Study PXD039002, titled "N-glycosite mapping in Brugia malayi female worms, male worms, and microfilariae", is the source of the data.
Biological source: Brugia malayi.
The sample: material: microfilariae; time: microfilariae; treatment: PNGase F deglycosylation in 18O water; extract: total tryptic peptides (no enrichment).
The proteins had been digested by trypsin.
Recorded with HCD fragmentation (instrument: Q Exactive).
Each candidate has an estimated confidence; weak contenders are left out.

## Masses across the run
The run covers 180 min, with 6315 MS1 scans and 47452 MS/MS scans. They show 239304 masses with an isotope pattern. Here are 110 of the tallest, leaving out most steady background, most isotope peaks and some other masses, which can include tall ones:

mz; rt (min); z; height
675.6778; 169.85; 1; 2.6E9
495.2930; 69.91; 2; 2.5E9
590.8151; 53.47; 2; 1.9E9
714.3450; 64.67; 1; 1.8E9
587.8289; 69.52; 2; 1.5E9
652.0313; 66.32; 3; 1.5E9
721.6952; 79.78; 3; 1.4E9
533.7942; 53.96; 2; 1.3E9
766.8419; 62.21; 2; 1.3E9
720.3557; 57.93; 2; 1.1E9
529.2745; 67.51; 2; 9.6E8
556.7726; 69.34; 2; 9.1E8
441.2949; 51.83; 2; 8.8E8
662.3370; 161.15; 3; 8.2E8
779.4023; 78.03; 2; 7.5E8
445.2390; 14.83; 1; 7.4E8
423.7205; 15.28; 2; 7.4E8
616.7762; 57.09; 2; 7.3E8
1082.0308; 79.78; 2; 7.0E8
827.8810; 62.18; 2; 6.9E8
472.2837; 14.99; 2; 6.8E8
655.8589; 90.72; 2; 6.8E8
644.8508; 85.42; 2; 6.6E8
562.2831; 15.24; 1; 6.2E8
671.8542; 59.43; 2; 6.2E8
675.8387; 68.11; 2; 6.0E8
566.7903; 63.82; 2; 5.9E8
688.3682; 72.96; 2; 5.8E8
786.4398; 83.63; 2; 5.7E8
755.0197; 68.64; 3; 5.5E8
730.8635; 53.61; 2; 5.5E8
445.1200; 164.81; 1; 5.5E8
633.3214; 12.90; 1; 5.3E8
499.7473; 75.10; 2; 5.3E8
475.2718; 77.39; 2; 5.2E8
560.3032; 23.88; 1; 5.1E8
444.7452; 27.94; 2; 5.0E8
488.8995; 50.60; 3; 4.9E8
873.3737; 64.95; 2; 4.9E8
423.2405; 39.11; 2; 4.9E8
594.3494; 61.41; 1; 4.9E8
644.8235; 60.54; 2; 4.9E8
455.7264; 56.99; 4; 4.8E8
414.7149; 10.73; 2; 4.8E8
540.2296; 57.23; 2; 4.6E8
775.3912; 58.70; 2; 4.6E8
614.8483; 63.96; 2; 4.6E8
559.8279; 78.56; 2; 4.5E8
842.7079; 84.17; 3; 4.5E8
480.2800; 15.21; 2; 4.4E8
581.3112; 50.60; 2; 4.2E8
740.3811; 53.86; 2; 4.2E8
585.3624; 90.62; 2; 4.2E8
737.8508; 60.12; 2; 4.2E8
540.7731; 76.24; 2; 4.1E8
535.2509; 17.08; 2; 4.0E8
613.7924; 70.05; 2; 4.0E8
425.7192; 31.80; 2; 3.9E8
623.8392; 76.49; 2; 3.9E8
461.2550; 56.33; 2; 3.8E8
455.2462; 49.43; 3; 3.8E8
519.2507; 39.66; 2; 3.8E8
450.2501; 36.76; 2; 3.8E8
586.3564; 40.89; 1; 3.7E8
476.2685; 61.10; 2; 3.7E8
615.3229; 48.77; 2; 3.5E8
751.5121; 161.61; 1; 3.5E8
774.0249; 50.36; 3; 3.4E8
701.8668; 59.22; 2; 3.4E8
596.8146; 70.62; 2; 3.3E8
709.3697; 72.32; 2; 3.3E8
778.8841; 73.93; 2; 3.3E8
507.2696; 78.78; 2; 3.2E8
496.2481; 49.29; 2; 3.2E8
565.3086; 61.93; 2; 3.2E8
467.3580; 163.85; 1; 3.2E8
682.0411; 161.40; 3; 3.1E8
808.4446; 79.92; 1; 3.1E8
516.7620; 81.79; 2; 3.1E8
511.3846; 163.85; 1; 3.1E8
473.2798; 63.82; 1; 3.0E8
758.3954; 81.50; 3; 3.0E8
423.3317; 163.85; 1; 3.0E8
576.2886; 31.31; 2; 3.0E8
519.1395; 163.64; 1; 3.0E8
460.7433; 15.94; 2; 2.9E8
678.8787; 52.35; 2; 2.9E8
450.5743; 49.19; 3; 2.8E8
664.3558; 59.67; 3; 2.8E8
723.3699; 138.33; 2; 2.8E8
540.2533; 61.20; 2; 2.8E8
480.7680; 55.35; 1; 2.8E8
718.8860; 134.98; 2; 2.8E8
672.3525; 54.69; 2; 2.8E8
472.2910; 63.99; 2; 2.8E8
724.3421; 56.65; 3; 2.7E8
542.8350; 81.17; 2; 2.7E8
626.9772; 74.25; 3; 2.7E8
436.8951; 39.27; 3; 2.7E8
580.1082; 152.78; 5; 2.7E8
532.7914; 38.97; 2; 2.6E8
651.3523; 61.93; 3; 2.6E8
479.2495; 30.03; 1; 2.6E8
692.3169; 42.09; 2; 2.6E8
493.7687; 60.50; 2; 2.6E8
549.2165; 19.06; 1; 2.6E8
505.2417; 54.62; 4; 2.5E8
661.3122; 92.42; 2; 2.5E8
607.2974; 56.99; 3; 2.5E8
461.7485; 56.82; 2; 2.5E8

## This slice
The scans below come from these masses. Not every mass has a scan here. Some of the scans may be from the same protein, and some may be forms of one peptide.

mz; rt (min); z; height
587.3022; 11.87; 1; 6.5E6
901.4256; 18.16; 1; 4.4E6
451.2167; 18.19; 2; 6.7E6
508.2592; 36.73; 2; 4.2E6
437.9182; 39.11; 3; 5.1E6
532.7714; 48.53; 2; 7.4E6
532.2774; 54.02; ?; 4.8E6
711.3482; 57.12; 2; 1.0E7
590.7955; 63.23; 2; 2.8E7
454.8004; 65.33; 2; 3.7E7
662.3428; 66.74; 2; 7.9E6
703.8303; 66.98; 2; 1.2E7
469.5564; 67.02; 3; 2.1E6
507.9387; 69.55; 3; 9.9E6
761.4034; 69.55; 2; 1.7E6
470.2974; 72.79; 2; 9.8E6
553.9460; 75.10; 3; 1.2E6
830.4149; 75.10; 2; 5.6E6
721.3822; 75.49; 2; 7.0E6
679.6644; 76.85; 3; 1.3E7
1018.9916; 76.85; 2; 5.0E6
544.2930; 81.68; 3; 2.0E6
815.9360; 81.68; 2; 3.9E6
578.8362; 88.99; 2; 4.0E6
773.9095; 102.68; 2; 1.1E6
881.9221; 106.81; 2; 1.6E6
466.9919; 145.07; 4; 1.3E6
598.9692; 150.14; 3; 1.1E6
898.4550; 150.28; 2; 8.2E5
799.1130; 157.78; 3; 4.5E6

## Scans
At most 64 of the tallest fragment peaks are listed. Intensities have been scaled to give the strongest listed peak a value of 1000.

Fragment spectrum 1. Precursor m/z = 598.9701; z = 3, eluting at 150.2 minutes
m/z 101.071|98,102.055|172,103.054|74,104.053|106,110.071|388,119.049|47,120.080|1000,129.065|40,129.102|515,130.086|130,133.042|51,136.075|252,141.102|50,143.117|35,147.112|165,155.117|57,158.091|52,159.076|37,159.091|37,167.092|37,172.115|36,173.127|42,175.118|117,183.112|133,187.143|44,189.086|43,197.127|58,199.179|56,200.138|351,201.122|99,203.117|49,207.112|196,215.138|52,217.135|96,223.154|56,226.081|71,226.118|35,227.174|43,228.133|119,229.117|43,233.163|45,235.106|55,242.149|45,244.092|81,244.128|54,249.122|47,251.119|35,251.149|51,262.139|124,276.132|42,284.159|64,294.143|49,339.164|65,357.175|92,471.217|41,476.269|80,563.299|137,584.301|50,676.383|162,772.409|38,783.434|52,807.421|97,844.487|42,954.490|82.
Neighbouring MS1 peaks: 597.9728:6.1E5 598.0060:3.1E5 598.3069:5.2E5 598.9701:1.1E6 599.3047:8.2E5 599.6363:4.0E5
First choice: NIENLEQFMISTLDK - almost certain, 99%
Protein: Nuclear anchorage defective protein ANC-1, putative (Bm11366, A0A4E9FIL2)
Ions assigned: 147.112 is y1, 262.139 is y2, 476.269 is y4, 563.299 is y5, 676.383 is y6, 807.421 is y7, 954.490 is y8, 228.133 is b2, 357.175 is b3, 471.217 is b4, 584.301 is b5, 129.102 is y1-H2O, 130.086 is y1-NH3, 244.128 is y2-H2O, 339.164 is b3-H2O, 200.138 is a2, 173.127 is internal-IS-CO, 183.112 is internal-IS-H2O, 187.143 is internal-TL-CO, 189.086 is internal-ST, 197.127 is internal-TL-H2O, 201.122 is internal-IS, 215.138 is internal-TL, 226.081 is internal-EN-H2O, 229.117 is internal-LD, 244.092 is internal-EN, 276.132 is internal-QF, 101.071 is immonium Q, 102.055 is immonium E, 104.053 is immonium M, 120.080 is immonium F

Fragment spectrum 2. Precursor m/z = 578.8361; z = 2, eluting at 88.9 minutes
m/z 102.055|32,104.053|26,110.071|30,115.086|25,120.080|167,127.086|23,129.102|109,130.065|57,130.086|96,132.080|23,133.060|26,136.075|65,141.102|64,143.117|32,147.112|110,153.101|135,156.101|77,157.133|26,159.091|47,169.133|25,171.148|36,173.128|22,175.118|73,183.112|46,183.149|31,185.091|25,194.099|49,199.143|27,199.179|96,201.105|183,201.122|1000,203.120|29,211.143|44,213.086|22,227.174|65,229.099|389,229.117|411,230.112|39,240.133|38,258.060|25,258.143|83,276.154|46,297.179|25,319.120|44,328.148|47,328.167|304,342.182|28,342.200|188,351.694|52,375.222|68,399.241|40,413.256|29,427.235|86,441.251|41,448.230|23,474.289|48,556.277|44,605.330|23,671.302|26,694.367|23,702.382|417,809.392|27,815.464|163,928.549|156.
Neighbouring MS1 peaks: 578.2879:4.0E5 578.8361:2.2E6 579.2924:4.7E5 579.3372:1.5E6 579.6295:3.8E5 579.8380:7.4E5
First choice: DIILPMVVEK - almost certain, 99%
Protein: Nuclear anchorage defective protein ANC-1, putative (Bm11366, A0A4E9FIL2)
Ions assigned: 147.112 is y1, 276.154 is y2, 375.222 is y3, 474.289 is y4, 605.330 is y5, 702.382 is y6, 351.694 is y6^2, 815.464 is y7, 928.549 is y8, 229.117 is b2, 342.200 is b3, 129.102 is y1-H2O, 130.086 is y1-NH3, 258.143 is y2-H2O, 201.122 is a2, 171.148 is internal-VV-CO, 183.149 is internal-LP-CO, 199.143 is internal-VV, 199.179 is internal-II-CO, 201.105 is internal-PM-CO, 211.143 is internal-LP, 227.174 is internal-II, 229.099 is internal-PM, 328.167 is internal-PMV, 342.182 is internal-LPM, 427.235 is internal-PMVV, 441.251 is internal-LPMV, 556.277 is internal-PMVVE, 102.055 is immonium E, 104.053 is immonium M

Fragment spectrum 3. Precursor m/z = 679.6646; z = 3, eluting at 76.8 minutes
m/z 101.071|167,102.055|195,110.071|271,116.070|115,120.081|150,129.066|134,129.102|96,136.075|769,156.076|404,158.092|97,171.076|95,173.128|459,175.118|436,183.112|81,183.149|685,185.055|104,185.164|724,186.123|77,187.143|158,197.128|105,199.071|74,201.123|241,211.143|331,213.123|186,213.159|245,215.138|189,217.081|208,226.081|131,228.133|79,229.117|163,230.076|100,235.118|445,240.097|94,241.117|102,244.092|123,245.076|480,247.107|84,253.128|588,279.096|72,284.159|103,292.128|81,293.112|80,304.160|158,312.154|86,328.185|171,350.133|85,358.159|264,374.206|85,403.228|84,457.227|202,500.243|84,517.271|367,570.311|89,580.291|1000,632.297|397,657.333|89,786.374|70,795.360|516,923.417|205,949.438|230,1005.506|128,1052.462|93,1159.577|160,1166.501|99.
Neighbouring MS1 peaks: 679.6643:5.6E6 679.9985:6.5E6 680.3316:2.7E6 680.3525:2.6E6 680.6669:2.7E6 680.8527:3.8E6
First choice: VIDEISTLNEQYDNVER - almost certain, 99%
Protein: Nuclear anchorage defective protein ANC-1, putative (Bm11366, A0A4E9FIL2)
Ions assigned: 175.118 is y1, 304.160 is y2, 403.228 is y3, 517.271 is y4, 632.297 is y5, 795.360 is y6, 923.417 is y7, 1052.462 is y8, 1166.501 is y9, 213.159 is b2, 328.185 is b3, 457.227 is b4, 570.311 is b5, 158.092 is y1-NH3, 500.243 is y4-NH3, 185.164 is a2, 358.159 is internal-IDE, 101.071 is immonium Q, 102.055 is immonium E, 136.075 is immonium Y

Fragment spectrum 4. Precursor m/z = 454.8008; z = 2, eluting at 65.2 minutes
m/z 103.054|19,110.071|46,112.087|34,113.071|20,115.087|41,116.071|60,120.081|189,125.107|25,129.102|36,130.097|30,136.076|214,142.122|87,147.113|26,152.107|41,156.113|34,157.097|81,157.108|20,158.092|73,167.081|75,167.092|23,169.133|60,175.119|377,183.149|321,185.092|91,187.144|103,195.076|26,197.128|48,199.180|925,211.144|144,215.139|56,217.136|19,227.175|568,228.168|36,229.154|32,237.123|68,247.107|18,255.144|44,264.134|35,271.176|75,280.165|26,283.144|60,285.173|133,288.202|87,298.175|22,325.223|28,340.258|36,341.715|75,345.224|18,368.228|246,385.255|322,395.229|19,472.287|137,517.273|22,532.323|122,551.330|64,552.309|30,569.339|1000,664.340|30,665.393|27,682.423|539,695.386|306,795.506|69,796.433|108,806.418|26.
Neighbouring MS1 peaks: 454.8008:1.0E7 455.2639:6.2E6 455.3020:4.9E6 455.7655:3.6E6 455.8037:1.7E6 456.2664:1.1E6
First choice: IILPSPIR - almost certain, 99%
Protein: ATP synthase F(0) complex subunit e, mitochondrial (Bm1_24580, A8PG72)
Ions assigned: 175.119 is y1, 288.202 is y2, 385.255 is y3, 472.287 is y4, 569.339 is y5, 285.173 is y5^2, 682.423 is y6, 341.715 is y6^2, 795.506 is y7, 227.175 is b2, 340.258 is b3, 157.108 is y1-H2O, 158.092 is y1-NH3, 271.176 is y2-NH3, 368.228 is y3-NH3, 551.330 is y5-H2O, 552.309 is y5-NH3, 665.393 is y6-NH3, 199.180 is a2, 157.097 is internal-PS-CO, 167.081 is internal-PS-H2O, 183.149 is internal-LP-CO, 185.092 is internal-PS, 211.144 is internal-LP, 280.165 is internal-LPS-H2O, 298.175 is internal-LPS, 395.229 is internal-LPSP, 112.087 is immonium R-NH3

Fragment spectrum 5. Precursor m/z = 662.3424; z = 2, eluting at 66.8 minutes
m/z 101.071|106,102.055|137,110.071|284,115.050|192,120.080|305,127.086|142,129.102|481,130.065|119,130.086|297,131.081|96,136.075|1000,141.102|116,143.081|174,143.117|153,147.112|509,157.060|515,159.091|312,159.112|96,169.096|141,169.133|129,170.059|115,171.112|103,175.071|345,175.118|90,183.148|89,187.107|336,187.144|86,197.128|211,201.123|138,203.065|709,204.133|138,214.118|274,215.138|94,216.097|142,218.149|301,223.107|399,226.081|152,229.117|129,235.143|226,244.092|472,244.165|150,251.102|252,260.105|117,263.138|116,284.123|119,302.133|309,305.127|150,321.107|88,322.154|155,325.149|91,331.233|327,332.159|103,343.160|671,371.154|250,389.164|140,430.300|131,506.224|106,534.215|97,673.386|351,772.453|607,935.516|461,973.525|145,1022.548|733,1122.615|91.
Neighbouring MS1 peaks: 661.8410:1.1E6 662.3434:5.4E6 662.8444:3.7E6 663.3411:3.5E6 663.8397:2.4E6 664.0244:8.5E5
First choice: SDVSYVNEVLAK - almost certain, 99%
Protein: Bm4237 (Bm4237, A0A0K0JDS8)
Ions assigned: 147.112 is y1, 218.149 is y2, 331.233 is y3, 430.300 is y4, 673.386 is y6, 772.453 is y7, 935.516 is y8, 1022.548 is y9, 203.065 is b2, 302.133 is b3, 389.164 is b4, 129.102 is y1-H2O, 130.086 is y1-NH3, 201.123 is y2-NH3, 284.123 is b3-H2O, 371.154 is b4-H2O, 534.215 is b5-H2O, 175.071 is a2, 159.112 is internal-VS-CO, 169.096 is internal-VS-H2O, 187.107 is internal-VS, 214.118 is internal-VN, 216.097 is internal-NE-CO, 223.107 is internal-SY-CO, 226.081 is internal-NE-H2O, 229.117 is internal-EV, 235.143 is internal-YV-CO, 244.092 is internal-NE, 251.102 is internal-SY, 263.138 is internal-YV, 325.149 is internal-VNE-H2O, 343.160 is internal-VNE, 506.224 is internal-YVNE, 102.055 is immonium E, 136.075 is immonium Y

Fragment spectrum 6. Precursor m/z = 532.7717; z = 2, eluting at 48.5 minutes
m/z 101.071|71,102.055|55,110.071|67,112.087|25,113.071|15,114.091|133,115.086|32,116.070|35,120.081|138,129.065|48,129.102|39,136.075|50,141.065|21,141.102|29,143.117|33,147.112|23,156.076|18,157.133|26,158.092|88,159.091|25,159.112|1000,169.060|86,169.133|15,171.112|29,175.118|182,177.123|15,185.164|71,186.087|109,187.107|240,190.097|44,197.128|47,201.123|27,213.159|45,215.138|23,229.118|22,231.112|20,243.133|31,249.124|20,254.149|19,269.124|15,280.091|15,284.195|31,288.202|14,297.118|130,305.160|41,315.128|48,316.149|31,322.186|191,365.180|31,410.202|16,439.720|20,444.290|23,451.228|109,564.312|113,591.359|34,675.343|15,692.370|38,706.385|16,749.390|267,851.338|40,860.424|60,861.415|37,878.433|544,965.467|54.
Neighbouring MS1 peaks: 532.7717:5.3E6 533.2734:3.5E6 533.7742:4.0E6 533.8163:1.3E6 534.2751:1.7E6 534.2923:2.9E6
First choice: VSGDDFAVVR - almost certain, 99%
Protein: Nuclear anchorage defective protein ANC-1, putative (Bm11366, A0A4E9FIL2)
Ions assigned: 175.118 is y1, 444.290 is y4, 591.359 is y5, 706.385 is y6, 878.433 is y8, 439.720 is y8^2, 965.467 is y9, 187.107 is b2, 158.092 is y1-NH3, 860.424 is y8-H2O, 159.112 is a2, 143.117 is internal-AV-CO, 171.112 is internal-AV, 112.087 is immonium R-NH3, 120.081 is immonium F

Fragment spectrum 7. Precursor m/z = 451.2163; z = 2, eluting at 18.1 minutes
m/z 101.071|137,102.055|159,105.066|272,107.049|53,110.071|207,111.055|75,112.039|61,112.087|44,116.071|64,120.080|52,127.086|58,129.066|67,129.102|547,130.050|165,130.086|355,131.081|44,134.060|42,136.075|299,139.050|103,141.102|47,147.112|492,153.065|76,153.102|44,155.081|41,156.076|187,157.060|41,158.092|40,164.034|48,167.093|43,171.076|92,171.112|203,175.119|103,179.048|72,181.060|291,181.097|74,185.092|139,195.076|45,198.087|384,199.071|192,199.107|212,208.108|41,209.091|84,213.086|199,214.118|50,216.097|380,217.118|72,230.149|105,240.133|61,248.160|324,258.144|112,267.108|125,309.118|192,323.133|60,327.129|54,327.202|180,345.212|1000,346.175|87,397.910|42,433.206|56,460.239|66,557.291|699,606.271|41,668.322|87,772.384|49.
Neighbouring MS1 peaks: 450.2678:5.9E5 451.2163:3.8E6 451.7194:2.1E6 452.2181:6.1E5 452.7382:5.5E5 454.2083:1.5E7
First choice: (ac)-SSQPDPTK - almost certain, 99%
Protein: ATP synthase F(0) complex subunit e, mitochondrial (Bm1_24580, A8PG72)
Ions assigned: 147.112 is y1, 248.160 is y2, 345.212 is y3, 460.239 is y4, 557.291 is y5, 772.384 is y7, 130.050 is b1, 129.102 is y1-H2O, 130.086 is y1-NH3, 230.149 is y2-H2O, 327.202 is y3-H2O, 668.322 is y6-NH3, 199.071 is b2-H2O, 327.129 is b3-H2O, 102.055 is a1, 101.071 is immonium Q

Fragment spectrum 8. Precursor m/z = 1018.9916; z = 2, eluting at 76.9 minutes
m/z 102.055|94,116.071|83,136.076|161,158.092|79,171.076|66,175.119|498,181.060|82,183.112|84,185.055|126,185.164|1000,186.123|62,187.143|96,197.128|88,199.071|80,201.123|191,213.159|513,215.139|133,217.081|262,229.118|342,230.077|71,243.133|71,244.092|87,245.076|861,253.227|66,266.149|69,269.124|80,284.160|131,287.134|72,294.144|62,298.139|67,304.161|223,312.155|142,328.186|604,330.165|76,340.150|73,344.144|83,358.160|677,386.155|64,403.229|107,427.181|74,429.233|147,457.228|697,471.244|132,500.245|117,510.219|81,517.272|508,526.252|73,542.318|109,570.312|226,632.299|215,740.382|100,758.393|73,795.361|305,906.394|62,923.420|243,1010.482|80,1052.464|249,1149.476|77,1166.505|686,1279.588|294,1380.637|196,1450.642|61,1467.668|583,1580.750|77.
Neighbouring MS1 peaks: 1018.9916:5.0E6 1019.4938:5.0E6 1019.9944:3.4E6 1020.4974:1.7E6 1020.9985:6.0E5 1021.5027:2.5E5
The same neutral mass as scan 3, at another charge and at about the same time. Recurring here: scan 3's y2, y3, y4, y5, y6, y7, y8 and y9.
First choice: VIDEISTLNEQYDNVER - almost certain, 99%
Protein: Nuclear anchorage defective protein ANC-1, putative (Bm11366, A0A4E9FIL2)
Ions assigned: 175.119 is y1, 304.161 is y2, 403.229 is y3, 517.272 is y4, 632.299 is y5, 795.361 is y6, 923.420 is y7, 1052.464 is y8, 1166.505 is y9, 1279.588 is y10, 1380.637 is y11, 1467.668 is y12, 1580.750 is y13, 213.159 is b2, 328.186 is b3, 457.228 is b4, 570.312 is b5, 758.393 is b7, 158.092 is y1-NH3, 287.134 is y2-NH3, 500.245 is y4-NH3, 906.394 is y7-NH3, 1149.476 is y9-NH3, 1450.642 is y12-NH3, 740.382 is b7-H2O, 185.164 is a2, 429.233 is a4, 542.318 is a5, 1010.482 is prec-NH3^2, 183.112 is internal-IS-H2O, 187.143 is internal-TL-CO, 197.128 is internal-TL-H2O, 201.123 is internal-IS, 215.139 is internal-TL, 217.081 is internal-DE-CO, 229.118 is internal-ID, 230.077 is internal-DN, 243.133 is internal-EI, 244.092 is internal-NE, 245.076 is internal-DE, 312.155 is internal-EIS-H2O, 330.165 is internal-EIS, 340.150 is internal-IDE-H2O, 358.160 is internal-IDE, 471.244 is internal-IDEI, 102.055 is immonium E, 136.076 is immonium Y

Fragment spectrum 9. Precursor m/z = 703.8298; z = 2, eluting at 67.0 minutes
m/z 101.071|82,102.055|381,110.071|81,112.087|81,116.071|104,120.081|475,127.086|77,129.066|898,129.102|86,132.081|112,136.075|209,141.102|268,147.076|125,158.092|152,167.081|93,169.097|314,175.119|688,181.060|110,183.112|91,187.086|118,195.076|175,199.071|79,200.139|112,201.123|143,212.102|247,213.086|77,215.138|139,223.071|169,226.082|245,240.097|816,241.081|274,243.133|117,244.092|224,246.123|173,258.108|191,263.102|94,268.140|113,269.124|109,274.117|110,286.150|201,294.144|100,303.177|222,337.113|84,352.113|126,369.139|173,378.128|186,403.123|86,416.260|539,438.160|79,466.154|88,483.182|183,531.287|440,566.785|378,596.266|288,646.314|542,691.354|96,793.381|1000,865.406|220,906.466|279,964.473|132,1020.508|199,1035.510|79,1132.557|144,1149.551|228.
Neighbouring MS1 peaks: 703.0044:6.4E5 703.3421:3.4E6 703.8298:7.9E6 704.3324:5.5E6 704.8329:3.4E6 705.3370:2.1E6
First choice: EQENLFDDIQR - almost certain, 99%
Protein: Nuclear anchorage defective protein ANC-1, putative (Bm11366, A0A4E9FIL2)
Ions assigned: 175.119 is y1, 303.177 is y2, 416.260 is y3, 531.287 is y4, 646.314 is y5, 793.381 is y6, 906.466 is y7, 1020.508 is y8, 1149.551 is y9, 258.108 is b2, 158.092 is y1-NH3, 286.150 is y2-NH3, 240.097 is b2-H2O, 241.081 is b2-NH3, 369.139 is b3-H2O, 483.182 is b4-H2O, 596.266 is b5-H2O, 102.055 is a1, 226.082 is internal-EN-H2O, 244.092 is internal-EN, 263.102 is internal-FD, 378.128 is internal-FDD, 101.071 is immonium Q, 112.087 is immonium R-NH3, 120.081 is immonium F

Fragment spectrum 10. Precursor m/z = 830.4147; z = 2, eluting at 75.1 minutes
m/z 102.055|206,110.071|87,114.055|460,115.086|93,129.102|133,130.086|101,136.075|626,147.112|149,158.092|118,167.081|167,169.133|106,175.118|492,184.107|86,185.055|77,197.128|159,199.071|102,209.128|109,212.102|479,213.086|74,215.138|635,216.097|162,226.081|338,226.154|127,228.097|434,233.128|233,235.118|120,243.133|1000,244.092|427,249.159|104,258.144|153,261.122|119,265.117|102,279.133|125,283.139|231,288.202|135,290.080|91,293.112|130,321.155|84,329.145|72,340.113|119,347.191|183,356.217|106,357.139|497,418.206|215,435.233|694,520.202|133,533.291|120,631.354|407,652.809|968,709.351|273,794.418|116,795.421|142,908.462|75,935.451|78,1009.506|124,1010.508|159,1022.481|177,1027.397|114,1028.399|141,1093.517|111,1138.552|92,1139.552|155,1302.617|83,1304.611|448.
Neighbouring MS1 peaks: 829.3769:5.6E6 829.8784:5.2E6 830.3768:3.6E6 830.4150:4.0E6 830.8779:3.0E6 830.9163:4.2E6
First choice: LEIPNASC(cam)ELSVAEK - almost certain, 99%
Protein: Nuclear anchorage defective protein ANC-1, putative (Bm11366, A0A4E9FIL2)
Ions assigned: 147.112 is y1, 347.191 is y3, 533.291 is y5, 935.451 is y8, 1022.481 is y9, 1093.517 is y10, 1304.611 is y12, 652.809 is y12^2, 709.351 is y13^2, 243.133 is b2, 356.217 is b3, 129.102 is y1-H2O, 130.086 is y1-NH3, 258.144 is y2-H2O, 215.138 is a2, 283.139 is internal-PNA, 102.055 is immonium E

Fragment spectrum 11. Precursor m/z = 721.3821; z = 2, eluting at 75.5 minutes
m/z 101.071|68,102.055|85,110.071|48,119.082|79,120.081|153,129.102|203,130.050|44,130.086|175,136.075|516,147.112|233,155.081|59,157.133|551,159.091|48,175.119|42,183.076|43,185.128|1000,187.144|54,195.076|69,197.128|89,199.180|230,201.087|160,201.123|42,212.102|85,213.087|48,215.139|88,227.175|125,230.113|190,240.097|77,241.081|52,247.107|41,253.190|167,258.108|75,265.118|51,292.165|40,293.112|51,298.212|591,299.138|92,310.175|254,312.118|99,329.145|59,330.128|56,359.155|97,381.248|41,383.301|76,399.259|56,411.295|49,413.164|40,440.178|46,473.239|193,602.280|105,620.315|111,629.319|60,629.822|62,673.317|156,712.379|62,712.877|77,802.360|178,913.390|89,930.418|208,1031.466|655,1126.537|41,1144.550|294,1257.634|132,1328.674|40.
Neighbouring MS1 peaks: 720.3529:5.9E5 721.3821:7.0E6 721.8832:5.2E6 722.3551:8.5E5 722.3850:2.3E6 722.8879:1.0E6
First choice: LALLTQEAEYYK - almost certain, 99%
Protein: Bm4237 (Bm4237, A0A0K0JDS8)
Ions assigned: 147.112 is y1, 310.175 is y2, 473.239 is y3, 602.280 is y4, 673.317 is y5, 802.360 is y6, 930.418 is y7, 1031.466 is y8, 1144.550 is y9, 1257.634 is y10, 629.319 is y10^2, 1328.674 is y11, 185.128 is b2, 298.212 is b3, 411.295 is b4, 129.102 is y1-H2O, 130.086 is y1-NH3, 292.165 is y2-H2O, 913.390 is y7-NH3, 1126.537 is y9-H2O, 620.315 is y10-H2O^2, 157.133 is a2, 383.301 is a4, 712.379 is prec-H2O^2, 183.076 is internal-EA-H2O, 187.144 is internal-LT-CO, 197.128 is internal-LT-H2O, 199.180 is internal-LL-CO, 201.087 is internal-EA, 212.102 is internal-TQ-H2O, 215.139 is internal-LT, 227.175 is internal-LL, 230.113 is internal-TQ, 240.097 is internal-QE-H2O, 258.108 is internal-QE, 265.118 is internal-EY-CO, 293.112 is internal-EY, 312.118 is internal-EAE-H2O, 329.145 is internal-QEA, 330.128 is internal-EAE, 359.155 is internal-TQE, 399.259 is internal-ALLT, 101.071 is immonium Q, 102.055 is immonium E, 136.075 is immonium Y, 629.822 is y10^2 isotope, 712.877 is prec-H2O^2 isotope

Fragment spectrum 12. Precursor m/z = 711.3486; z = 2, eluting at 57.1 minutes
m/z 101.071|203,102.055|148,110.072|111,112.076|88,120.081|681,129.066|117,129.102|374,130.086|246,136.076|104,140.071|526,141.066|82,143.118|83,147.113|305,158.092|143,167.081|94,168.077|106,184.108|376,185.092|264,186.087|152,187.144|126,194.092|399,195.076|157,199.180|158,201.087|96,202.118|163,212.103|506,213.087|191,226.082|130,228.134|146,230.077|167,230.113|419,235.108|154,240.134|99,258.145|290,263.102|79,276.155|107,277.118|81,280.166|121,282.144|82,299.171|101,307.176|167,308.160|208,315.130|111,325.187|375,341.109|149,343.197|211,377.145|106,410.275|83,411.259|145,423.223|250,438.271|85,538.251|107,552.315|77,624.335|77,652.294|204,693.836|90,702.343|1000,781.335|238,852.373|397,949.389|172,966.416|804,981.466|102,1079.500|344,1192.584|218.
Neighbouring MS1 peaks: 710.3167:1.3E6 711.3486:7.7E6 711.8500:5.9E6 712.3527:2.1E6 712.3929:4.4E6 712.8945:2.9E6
First choice: QTLINAENDFEK - almost certain, 99%
Protein: Nuclear anchorage defective protein ANC-1, putative (Bm11366, A0A4E9FIL2)
Ions assigned: 147.113 is y1, 276.155 is y2, 423.223 is y3, 538.251 is y4, 652.294 is y5, 781.335 is y6, 852.373 is y7, 966.416 is y8, 1079.500 is y9, 1192.584 is y10, 230.113 is b2, 343.197 is b3, 129.102 is y1-H2O, 130.086 is y1-NH3, 258.145 is y2-H2O, 949.389 is y8-NH3, 212.103 is b2-H2O, 213.087 is b2-NH3, 325.187 is b3-H2O, 438.271 is b4-H2O, 552.315 is b5-H2O, 624.335 is b6-NH3, 981.466 is b9-H2O, 101.071 is a1, 202.118 is a2, 702.343 is prec-H2O^2, 158.092 is internal-NA-CO, 186.087 is internal-NA, 201.087 is internal-AE, 228.134 is internal-IN, 230.077 is internal-ND, 235.108 is internal-DF-CO, 263.102 is internal-DF, 277.118 is internal-FE, 299.171 is internal-INA, 315.130 is internal-NAE, 377.145 is internal-NDF, 102.055 is immonium E, 120.081 is immonium F

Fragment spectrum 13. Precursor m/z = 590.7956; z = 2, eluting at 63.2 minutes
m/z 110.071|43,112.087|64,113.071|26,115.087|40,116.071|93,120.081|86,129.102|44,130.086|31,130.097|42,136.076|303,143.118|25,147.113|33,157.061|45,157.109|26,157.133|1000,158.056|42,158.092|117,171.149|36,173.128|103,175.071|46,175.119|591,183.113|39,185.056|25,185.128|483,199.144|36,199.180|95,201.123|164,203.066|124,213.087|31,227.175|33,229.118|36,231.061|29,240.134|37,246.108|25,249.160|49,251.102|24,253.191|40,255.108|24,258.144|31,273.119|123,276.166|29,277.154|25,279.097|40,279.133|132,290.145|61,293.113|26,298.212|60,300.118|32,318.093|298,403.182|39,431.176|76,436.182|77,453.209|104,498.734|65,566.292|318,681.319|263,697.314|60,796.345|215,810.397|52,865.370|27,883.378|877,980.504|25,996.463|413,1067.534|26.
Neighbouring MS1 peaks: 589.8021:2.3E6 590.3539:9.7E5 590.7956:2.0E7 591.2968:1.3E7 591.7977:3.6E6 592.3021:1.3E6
First choice: ALISDDLYDR - almost certain, 99%
Protein: Nuclear anchorage defective protein ANC-1, putative (Bm11366, A0A4E9FIL2)
Ions assigned: 175.119 is y1, 290.145 is y2, 453.209 is y3, 566.292 is y4, 681.319 is y5, 796.345 is y6, 883.378 is y7, 996.463 is y8, 498.734 is y8^2, 185.128 is b2, 298.212 is b3, 157.109 is y1-H2O, 158.092 is y1-NH3, 273.119 is y2-NH3, 436.182 is y3-NH3, 865.370 is y7-H2O, 157.133 is a2, 173.128 is internal-IS-CO, 175.071 is internal-SD-CO, 183.113 is internal-IS-H2O, 185.056 is internal-SD-H2O, 199.180 is internal-LI-CO, 201.123 is internal-IS, 203.066 is internal-SD, 227.175 is internal-LI, 229.118 is internal-DL, 231.061 is internal-DD, 249.160 is internal-LY-CO, 251.102 is internal-YD-CO, 277.154 is internal-LY, 279.097 is internal-YD, 318.093 is internal-SDD, 431.176 is internal-ISDD, 112.087 is immonium R-NH3, 136.076 is immonium Y

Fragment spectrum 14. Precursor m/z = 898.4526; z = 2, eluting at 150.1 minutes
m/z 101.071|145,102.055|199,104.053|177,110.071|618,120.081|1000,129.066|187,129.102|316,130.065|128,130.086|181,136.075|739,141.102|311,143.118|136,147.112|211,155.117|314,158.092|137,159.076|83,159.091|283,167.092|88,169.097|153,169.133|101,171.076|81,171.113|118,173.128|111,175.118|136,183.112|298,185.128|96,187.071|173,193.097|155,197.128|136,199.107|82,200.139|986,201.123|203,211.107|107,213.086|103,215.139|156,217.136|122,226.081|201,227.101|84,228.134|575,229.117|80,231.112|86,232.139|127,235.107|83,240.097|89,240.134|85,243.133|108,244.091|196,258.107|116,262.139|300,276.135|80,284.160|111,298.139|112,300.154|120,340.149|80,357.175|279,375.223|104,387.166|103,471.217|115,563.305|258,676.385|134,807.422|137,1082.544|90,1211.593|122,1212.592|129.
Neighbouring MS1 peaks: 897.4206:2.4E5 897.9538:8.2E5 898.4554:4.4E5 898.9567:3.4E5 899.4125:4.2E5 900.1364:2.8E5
First choice: NIENLEQFMISTLDK selected as M+1 - almost certain, 99%
Protein: Nuclear anchorage defective protein ANC-1, putative (Bm11366, A0A4E9FIL2)
Ions assigned: 147.112 is y1, 262.139 is y2, 375.223 is y3, 563.305 is y5, 676.385 is y6, 807.422 is y7, 1082.544 is y9, 1211.593 is y10, 228.134 is b2, 357.175 is b3, 471.217 is b4, 129.102 is y1-H2O, 130.086 is y1-NH3, 211.107 is b2-NH3, 340.149 is b3-NH3, 200.139 is a2, 101.071 is immonium Q, 102.055 is immonium E, 104.053 is immonium M, 120.081 is immonium F, 1212.592 is y10 isotope

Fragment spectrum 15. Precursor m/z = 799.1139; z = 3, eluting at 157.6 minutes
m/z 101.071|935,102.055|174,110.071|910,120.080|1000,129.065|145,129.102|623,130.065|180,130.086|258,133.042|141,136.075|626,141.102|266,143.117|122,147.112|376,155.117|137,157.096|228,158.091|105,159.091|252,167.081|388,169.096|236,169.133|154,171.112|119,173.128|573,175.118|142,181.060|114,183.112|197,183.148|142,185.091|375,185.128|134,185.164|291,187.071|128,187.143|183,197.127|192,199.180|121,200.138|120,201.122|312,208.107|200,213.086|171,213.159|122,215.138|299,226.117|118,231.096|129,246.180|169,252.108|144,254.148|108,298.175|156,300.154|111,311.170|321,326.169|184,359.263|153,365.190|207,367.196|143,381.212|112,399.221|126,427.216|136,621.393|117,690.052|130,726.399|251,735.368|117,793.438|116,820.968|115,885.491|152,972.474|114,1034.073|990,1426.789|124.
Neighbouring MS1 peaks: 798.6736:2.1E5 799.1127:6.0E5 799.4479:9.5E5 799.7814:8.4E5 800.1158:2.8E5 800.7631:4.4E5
First choice: ISQPSIETLAEQLNHIYVLVK - highly likely, 90%
Protein: Nuclear anchorage defective protein ANC-1, putative (Bm11366, A0A4E9FIL2)
Ions assigned: 147.112 is y1, 246.180 is y2, 359.263 is y3, 621.393 is y5, 1426.789 is y12, 820.968 is y14^2, 885.491 is y15^2, 1034.073 is y18^2, 201.122 is b2, 129.102 is y1-H2O, 130.086 is y1-NH3, 183.112 is b2-H2O, 311.170 is b3-H2O, 173.128 is a2, 793.438 is prec-NH3^3, 298.175 is internal-PSI, 365.190 is internal-LNH, 427.216 is internal-PSIE, 101.071 is immonium Q, 102.055 is immonium E, 110.071 is immonium H, 136.075 is immonium Y

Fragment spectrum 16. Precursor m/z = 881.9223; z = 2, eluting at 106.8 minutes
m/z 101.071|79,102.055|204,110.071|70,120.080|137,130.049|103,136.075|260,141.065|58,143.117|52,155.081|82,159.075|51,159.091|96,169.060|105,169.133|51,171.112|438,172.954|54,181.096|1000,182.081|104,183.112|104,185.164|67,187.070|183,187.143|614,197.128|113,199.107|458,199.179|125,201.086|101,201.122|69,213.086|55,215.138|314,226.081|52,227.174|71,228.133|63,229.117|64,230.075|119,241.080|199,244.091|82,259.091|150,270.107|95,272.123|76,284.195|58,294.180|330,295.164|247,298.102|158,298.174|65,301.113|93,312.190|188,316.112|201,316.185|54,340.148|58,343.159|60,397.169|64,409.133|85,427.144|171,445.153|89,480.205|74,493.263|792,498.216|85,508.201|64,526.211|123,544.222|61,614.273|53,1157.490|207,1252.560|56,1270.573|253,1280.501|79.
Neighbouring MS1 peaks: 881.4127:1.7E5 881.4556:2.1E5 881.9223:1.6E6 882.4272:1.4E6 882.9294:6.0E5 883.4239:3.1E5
First choice: EGEEVLNDAEAIPTIY - almost certain, 99%
Protein: Nuclear anchorage defective protein ANC-1, putative (Bm11366, A0A4E9FIL2)
Ions assigned: 182.081 is y1, 295.164 is y2, 493.263 is y4, 187.070 is b2, 316.112 is b3, 445.153 is b4, 544.222 is b5, 1157.490 is b11, 1270.573 is b12, 169.060 is b2-H2O, 298.102 is b3-H2O, 427.144 is b4-H2O, 526.211 is b5-H2O, 1252.560 is b12-H2O, 102.055 is a1, 159.075 is a2, 272.123 is internal-AEA, 294.180 is internal-IPT-H2O, 301.113 is internal-NDA, 312.190 is internal-IPT, 343.159 is internal-LND, 136.075 is immonium Y

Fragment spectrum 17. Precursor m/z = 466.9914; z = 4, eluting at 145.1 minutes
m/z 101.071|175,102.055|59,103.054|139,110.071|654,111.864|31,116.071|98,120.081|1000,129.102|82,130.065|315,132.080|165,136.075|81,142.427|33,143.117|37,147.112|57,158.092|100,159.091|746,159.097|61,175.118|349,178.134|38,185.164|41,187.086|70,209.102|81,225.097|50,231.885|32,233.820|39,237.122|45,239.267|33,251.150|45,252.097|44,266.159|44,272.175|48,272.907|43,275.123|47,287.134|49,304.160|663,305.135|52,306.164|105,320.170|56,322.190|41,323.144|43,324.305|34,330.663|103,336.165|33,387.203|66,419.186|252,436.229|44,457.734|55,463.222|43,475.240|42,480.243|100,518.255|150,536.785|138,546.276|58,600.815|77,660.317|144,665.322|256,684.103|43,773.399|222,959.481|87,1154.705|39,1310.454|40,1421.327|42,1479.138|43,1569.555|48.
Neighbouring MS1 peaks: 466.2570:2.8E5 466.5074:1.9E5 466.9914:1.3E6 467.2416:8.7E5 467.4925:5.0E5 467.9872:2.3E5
First choice: LSHHANLWLQFVDER - almost certain, 99%
Protein: Nuclear anchorage defective protein ANC-1, putative (Bm11366, A0A4E9FIL2)
Ions assigned: 175.118 is y1, 304.160 is y2, 419.186 is y3, 518.255 is y4, 665.322 is y5, 475.240 is b4, 546.276 is b5, 660.317 is b6, 330.663 is b6^2, 773.399 is b7, 387.203 is b7^2, 959.481 is b8, 480.243 is b8^2, 536.785 is b9^2, 600.815 is b10^2, 158.092 is y1-NH3, 287.134 is y2-NH3, 320.170 is b3-H2O, 209.102 is internal-HA, 225.097 is internal-SH, 275.123 is internal-HH, 323.144 is internal-HAN, 436.229 is internal-HANL, 101.071 is immonium Q, 102.055 is immonium E, 110.071 is immonium H, 120.081 is immonium F, 159.091 is immonium W

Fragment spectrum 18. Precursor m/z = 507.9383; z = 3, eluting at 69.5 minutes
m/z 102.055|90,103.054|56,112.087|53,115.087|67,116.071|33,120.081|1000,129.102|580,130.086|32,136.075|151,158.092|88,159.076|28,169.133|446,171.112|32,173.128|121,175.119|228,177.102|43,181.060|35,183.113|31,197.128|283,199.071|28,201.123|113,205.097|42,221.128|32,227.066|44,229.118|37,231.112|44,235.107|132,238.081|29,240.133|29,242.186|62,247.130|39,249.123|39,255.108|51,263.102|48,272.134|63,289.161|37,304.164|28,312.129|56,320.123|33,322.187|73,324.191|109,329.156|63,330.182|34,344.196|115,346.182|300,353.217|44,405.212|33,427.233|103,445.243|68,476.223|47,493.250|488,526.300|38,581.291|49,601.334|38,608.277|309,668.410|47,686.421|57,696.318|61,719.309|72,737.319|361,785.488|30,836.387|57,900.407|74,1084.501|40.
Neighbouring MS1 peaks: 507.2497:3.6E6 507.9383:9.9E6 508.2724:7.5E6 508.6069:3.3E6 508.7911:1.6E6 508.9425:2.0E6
First choice: LKPVFTVEDFGNR - almost certain, 98%
Protein: Nuclear anchorage defective protein ANC-1, putative (Bm11366, A0A4E9FIL2)
Ions assigned: 175.119 is y1, 289.161 is y2, 346.182 is y3, 493.250 is y4, 247.130 is y4^2, 608.277 is y5, 737.319 is y6, 836.387 is y7, 1084.501 is y9, 242.186 is b2, 686.421 is b6, 785.488 is b7, 158.092 is y1-NH3, 272.134 is y2-NH3, 329.156 is y3-NH3, 476.223 is y4-NH3, 719.309 is y6-H2O, 668.410 is b6-H2O, 169.133 is internal-PV-CO, 173.128 is internal-TV-CO, 177.102 is internal-FG-CO, 183.113 is internal-TV-H2O, 197.128 is internal-PV, 201.123 is internal-TV, 205.097 is internal-FG, 221.128 is internal-FT-CO, 229.118 is internal-VE, 231.112 is internal-FT-H2O, 235.107 is internal-DF-CO, 249.123 is internal-FT, 263.102 is internal-DF, 320.123 is internal-DFG, 344.196 is internal-PVF, 445.243 is internal-PVFT, 102.055 is immonium E, 112.087 is immonium R-NH3, 120.081 is immonium F

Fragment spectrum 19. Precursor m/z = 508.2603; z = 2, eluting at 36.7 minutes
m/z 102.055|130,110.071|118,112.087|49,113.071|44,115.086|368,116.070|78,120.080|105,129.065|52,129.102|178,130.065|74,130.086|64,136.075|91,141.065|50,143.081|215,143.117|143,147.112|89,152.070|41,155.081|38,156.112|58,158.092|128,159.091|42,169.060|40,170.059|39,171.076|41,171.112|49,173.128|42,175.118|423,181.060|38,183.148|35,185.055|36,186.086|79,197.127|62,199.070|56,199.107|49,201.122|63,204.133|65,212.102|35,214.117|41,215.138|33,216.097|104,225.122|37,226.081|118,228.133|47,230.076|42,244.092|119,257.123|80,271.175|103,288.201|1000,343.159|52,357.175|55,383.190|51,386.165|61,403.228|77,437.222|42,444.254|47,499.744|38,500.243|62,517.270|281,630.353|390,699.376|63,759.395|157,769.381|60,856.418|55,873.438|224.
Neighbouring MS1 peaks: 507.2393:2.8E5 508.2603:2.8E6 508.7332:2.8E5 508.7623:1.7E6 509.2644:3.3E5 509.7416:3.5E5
First choice: AANELNDLR - almost certain, 99%
Protein: Nuclear anchorage defective protein ANC-1, putative (Bm11366, A0A4E9FIL2)
Ions assigned: 175.118 is y1, 288.201 is y2, 403.228 is y3, 517.270 is y4, 630.353 is y5, 759.395 is y6, 873.438 is y7, 437.222 is y7^2, 143.081 is b2, 257.123 is b3, 386.165 is b4, 158.092 is y1-NH3, 271.175 is y2-NH3, 500.243 is y4-NH3, 856.418 is y7-NH3, 115.086 is a2, 499.744 is prec-NH3^2, 186.086 is internal-AN, 216.097 is internal-NE-CO, 226.081 is internal-NE-H2O, 228.133 is internal-LN, 230.076 is internal-ND, 244.092 is internal-NE, 343.159 is internal-LND, 357.175 is internal-NEL, 102.055 is immonium E, 112.087 is immonium R-NH3

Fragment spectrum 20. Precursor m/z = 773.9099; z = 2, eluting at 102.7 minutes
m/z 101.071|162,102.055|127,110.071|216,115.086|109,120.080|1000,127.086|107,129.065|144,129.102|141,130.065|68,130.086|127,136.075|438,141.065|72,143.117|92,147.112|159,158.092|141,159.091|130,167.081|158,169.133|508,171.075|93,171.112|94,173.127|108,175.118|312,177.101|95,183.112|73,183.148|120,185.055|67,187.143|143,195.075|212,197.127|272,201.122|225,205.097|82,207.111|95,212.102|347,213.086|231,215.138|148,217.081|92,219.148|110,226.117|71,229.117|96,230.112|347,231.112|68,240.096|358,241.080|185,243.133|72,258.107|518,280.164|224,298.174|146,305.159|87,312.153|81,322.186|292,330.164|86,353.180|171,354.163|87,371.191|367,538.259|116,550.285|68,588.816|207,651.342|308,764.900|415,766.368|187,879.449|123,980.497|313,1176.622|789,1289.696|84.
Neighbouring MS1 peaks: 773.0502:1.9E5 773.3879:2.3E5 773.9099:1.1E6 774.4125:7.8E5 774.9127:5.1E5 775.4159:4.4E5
First choice: QELPVTLDLSEFR - almost certain, 99%
Protein: Bm4020 (Bm4020, A0A0J9XNN4)
Ions assigned: 175.118 is y1, 322.186 is y2, 538.259 is y4, 651.342 is y5, 766.368 is y6, 879.449 is y7, 980.497 is y8, 1176.622 is y10, 588.816 is y10^2, 1289.696 is y11, 258.107 is b2, 371.191 is b3, 158.092 is y1-NH3, 305.159 is y2-NH3, 240.096 is b2-H2O, 241.080 is b2-NH3, 353.180 is b3-H2O, 354.163 is b3-NH3, 550.285 is b5-NH3, 101.071 is a1, 230.112 is a2, 764.900 is prec-H2O^2, 169.133 is internal-PV-CO, 173.127 is internal-VT-CO, 183.112 is internal-VT-H2O, 187.143 is internal-TL-CO, 197.127 is internal-PV, 201.122 is internal-VT, 215.138 is internal-TL, 217.081 is internal-SE, 229.117 is internal-LD, 243.133 is internal-EL, 280.164 is internal-PVT-H2O, 298.174 is internal-PVT, 312.153 is internal-TLD-H2O, 330.164 is internal-TLD, 102.055 is immonium E, 120.080 is immonium F

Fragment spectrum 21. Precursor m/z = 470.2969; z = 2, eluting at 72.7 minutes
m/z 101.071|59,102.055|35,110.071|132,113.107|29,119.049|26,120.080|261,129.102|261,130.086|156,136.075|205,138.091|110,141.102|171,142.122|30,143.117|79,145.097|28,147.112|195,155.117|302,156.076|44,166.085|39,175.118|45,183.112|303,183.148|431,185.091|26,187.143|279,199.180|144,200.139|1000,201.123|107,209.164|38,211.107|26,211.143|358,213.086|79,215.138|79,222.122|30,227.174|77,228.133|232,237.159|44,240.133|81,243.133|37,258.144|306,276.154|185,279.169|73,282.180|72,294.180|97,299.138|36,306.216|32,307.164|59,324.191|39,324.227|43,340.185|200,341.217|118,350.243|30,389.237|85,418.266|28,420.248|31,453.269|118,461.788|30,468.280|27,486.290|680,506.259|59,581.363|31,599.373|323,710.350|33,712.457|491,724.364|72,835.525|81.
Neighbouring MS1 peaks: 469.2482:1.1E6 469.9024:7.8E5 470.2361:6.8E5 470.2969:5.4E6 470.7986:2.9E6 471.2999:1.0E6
First choice: NLLLPLEK - almost certain, 99%
Protein: Nuclear anchorage defective protein ANC-1, putative (Bm11366, A0A4E9FIL2)
Ions assigned: 147.112 is y1, 276.154 is y2, 389.237 is y3, 486.290 is y4, 599.373 is y5, 712.457 is y6, 228.133 is b2, 341.217 is b3, 129.102 is y1-H2O, 130.086 is y1-NH3, 258.144 is y2-H2O, 468.280 is y4-H2O, 581.363 is y5-H2O, 211.107 is b2-NH3, 324.191 is b3-NH3, 200.139 is a2, 183.148 is internal-LP-CO, 199.180 is internal-LL-CO, 211.143 is internal-LP, 215.138 is internal-LE-CO, 227.174 is internal-LL, 243.133 is internal-LE, 324.227 is internal-LLP, 340.185 is internal-PLE, 453.269 is internal-LPLE, 102.055 is immonium E

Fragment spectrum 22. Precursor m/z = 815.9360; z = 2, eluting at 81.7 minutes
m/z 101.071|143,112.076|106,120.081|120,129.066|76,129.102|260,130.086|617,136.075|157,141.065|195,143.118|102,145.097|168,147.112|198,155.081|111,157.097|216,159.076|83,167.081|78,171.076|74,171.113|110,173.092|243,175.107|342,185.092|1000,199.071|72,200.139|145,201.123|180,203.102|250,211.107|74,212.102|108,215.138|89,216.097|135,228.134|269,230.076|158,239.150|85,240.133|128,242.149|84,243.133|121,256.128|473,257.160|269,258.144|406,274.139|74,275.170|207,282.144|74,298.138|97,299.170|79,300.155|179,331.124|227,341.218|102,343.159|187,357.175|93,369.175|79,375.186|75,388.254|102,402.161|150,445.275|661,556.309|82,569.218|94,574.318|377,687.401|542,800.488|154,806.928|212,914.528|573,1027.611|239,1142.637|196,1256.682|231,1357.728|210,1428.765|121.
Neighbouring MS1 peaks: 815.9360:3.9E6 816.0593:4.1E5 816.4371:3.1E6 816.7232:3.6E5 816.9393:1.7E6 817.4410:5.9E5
First choice: TTATNDINILEGLQK - almost certain, 99%
Protein: Nuclear anchorage defective protein ANC-1, putative (Bm11366, A0A4E9FIL2)
Ions assigned: 147.112 is y1, 275.170 is y2, 388.254 is y3, 445.275 is y4, 574.318 is y5, 687.401 is y6, 800.488 is y7, 914.528 is y8, 1027.611 is y9, 1142.637 is y10, 1256.682 is y11, 1357.728 is y12, 1428.765 is y13, 203.102 is b2, 274.139 is b3, 375.186 is b4, 129.102 is y1-H2O, 130.086 is y1-NH3, 257.160 is y2-H2O, 258.144 is y2-NH3, 556.309 is y5-H2O, 185.092 is b2-H2O, 256.128 is b3-H2O, 357.175 is b4-H2O, 175.107 is a2, 806.928 is prec-H2O^2, 143.118 is internal-GL-CO, 145.097 is internal-TA-CO, 155.081 is internal-TA-H2O, 171.113 is internal-GL, 173.092 is internal-TA, 200.139 is internal-IN-CO, 215.138 is internal-LE-CO, 216.097 is internal-TN, 228.134 is internal-IN, 230.076 is internal-ND, 242.149 is internal-LQ, 243.133 is internal-LE, 282.144 is internal-LEG-H2O, 299.170 is internal-GLQ, 300.155 is internal-LEG, 331.124 is internal-TND, 341.218 is internal-INI, 343.159 is internal-NDI, 402.161 is internal-ATND, 101.071 is immonium Q

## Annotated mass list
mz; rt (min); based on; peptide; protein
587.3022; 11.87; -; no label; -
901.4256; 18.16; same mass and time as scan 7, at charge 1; (ac)-SSQPDPTK; ATP synthase F(0) complex subunit e, mitochondrial (A8PG72)
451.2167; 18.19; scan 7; (ac)-SSQPDPTK; ATP synthase F(0) complex subunit e, mitochondrial (A8PG72)
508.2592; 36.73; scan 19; AANELNDLR; Nuclear anchorage defective protein ANC-1, putative (A0A4E9FIL2)
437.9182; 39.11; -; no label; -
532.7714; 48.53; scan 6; VSGDDFAVVR; Nuclear anchorage defective protein ANC-1, putative (A0A4E9FIL2)
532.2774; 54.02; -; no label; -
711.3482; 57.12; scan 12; QTLINAENDFEK; Nuclear anchorage defective protein ANC-1, putative (A0A4E9FIL2)
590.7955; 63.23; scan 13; ALISDDLYDR; Nuclear anchorage defective protein ANC-1, putative (A0A4E9FIL2)
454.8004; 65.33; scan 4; IILPSPIR; ATP synthase F(0) complex subunit e, mitochondrial (A8PG72)
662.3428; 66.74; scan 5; SDVSYVNEVLAK; Bm4237 (A0A0K0JDS8)
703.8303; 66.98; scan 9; EQENLFDDIQR; Nuclear anchorage defective protein ANC-1, putative (A0A4E9FIL2)
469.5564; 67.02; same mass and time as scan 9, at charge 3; EQENLFDDIQR; Nuclear anchorage defective protein ANC-1, putative (A0A4E9FIL2)
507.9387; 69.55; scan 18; LKPVFTVEDFGNR; Nuclear anchorage defective protein ANC-1, putative (A0A4E9FIL2)
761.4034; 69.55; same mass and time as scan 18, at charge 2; LKPVFTVEDFGNR; Nuclear anchorage defective protein ANC-1, putative (A0A4E9FIL2)
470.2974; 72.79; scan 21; NLLLPLEK; Nuclear anchorage defective protein ANC-1, putative (A0A4E9FIL2)
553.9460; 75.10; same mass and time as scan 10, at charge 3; LEIPNASC(cam)ELSVAEK; Nuclear anchorage defective protein ANC-1, putative (A0A4E9FIL2)
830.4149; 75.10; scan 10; LEIPNASC(cam)ELSVAEK; Nuclear anchorage defective protein ANC-1, putative (A0A4E9FIL2)
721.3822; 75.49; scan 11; LALLTQEAEYYK; Bm4237 (A0A0K0JDS8)
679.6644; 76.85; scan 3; VIDEISTLNEQYDNVER; Nuclear anchorage defective protein ANC-1, putative (A0A4E9FIL2)
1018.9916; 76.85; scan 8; VIDEISTLNEQYDNVER; Nuclear anchorage defective protein ANC-1, putative (A0A4E9FIL2)
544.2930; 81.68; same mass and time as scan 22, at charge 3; TTATNDINILEGLQK; Nuclear anchorage defective protein ANC-1, putative (A0A4E9FIL2)
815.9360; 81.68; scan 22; TTATNDINILEGLQK; Nuclear anchorage defective protein ANC-1, putative (A0A4E9FIL2)
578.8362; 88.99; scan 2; DIILPMVVEK; Nuclear anchorage defective protein ANC-1, putative (A0A4E9FIL2)
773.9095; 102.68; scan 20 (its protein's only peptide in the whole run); QELPVTLDLSEFR; Bm4020 (A0A0J9XNN4) (rests on one peptide)
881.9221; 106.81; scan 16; EGEEVLNDAEAIPTIY; Nuclear anchorage defective protein ANC-1, putative (A0A4E9FIL2)
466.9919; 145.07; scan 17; LSHHANLWLQFVDER; Nuclear anchorage defective protein ANC-1, putative (A0A4E9FIL2)
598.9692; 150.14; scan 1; NIENLEQFMISTLDK; Nuclear anchorage defective protein ANC-1, putative (A0A4E9FIL2)
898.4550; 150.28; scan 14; NIENLEQFMISTLDK selected as M+1; Nuclear anchorage defective protein ANC-1, putative (A0A4E9FIL2)
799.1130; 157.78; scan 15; ISQPSIETLAEQLNHIYVLVK; Nuclear anchorage defective protein ANC-1, putative (A0A4E9FIL2)

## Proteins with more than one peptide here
- Scans 1, 2, 3, 6, 8, 9, 10, 12, 13, 14, 15, 16, 17, 18, 19, 21 and 22: 15 peptides of Nuclear anchorage defective protein ANC-1, putative (Bm11366, A0A4E9FIL2). These scans cover residues 1654-1663, 1975-1989, 2058-2072, 2299-2315, 2348-2362, 2388-2400, 2437-2448, 2461-2470, 2516-2526, 2595-2602, 2675-2684, 2917-2932, 2977-2991, 3029-3037 and 3154-3174 of its 9829 residues.
- Scans 4 and 7: 2 peptides of ATP synthase F(0) complex subunit e, mitochondrial (Bm1_24580, A8PG72). These scans cover residues 2-17 of its 102 residues.
- Scans 5 and 11: 2 peptides of Bm4237 (Bm4237, A0A0K0JDS8). These scans cover residues 85-96 and 115-126 of its 141 residues.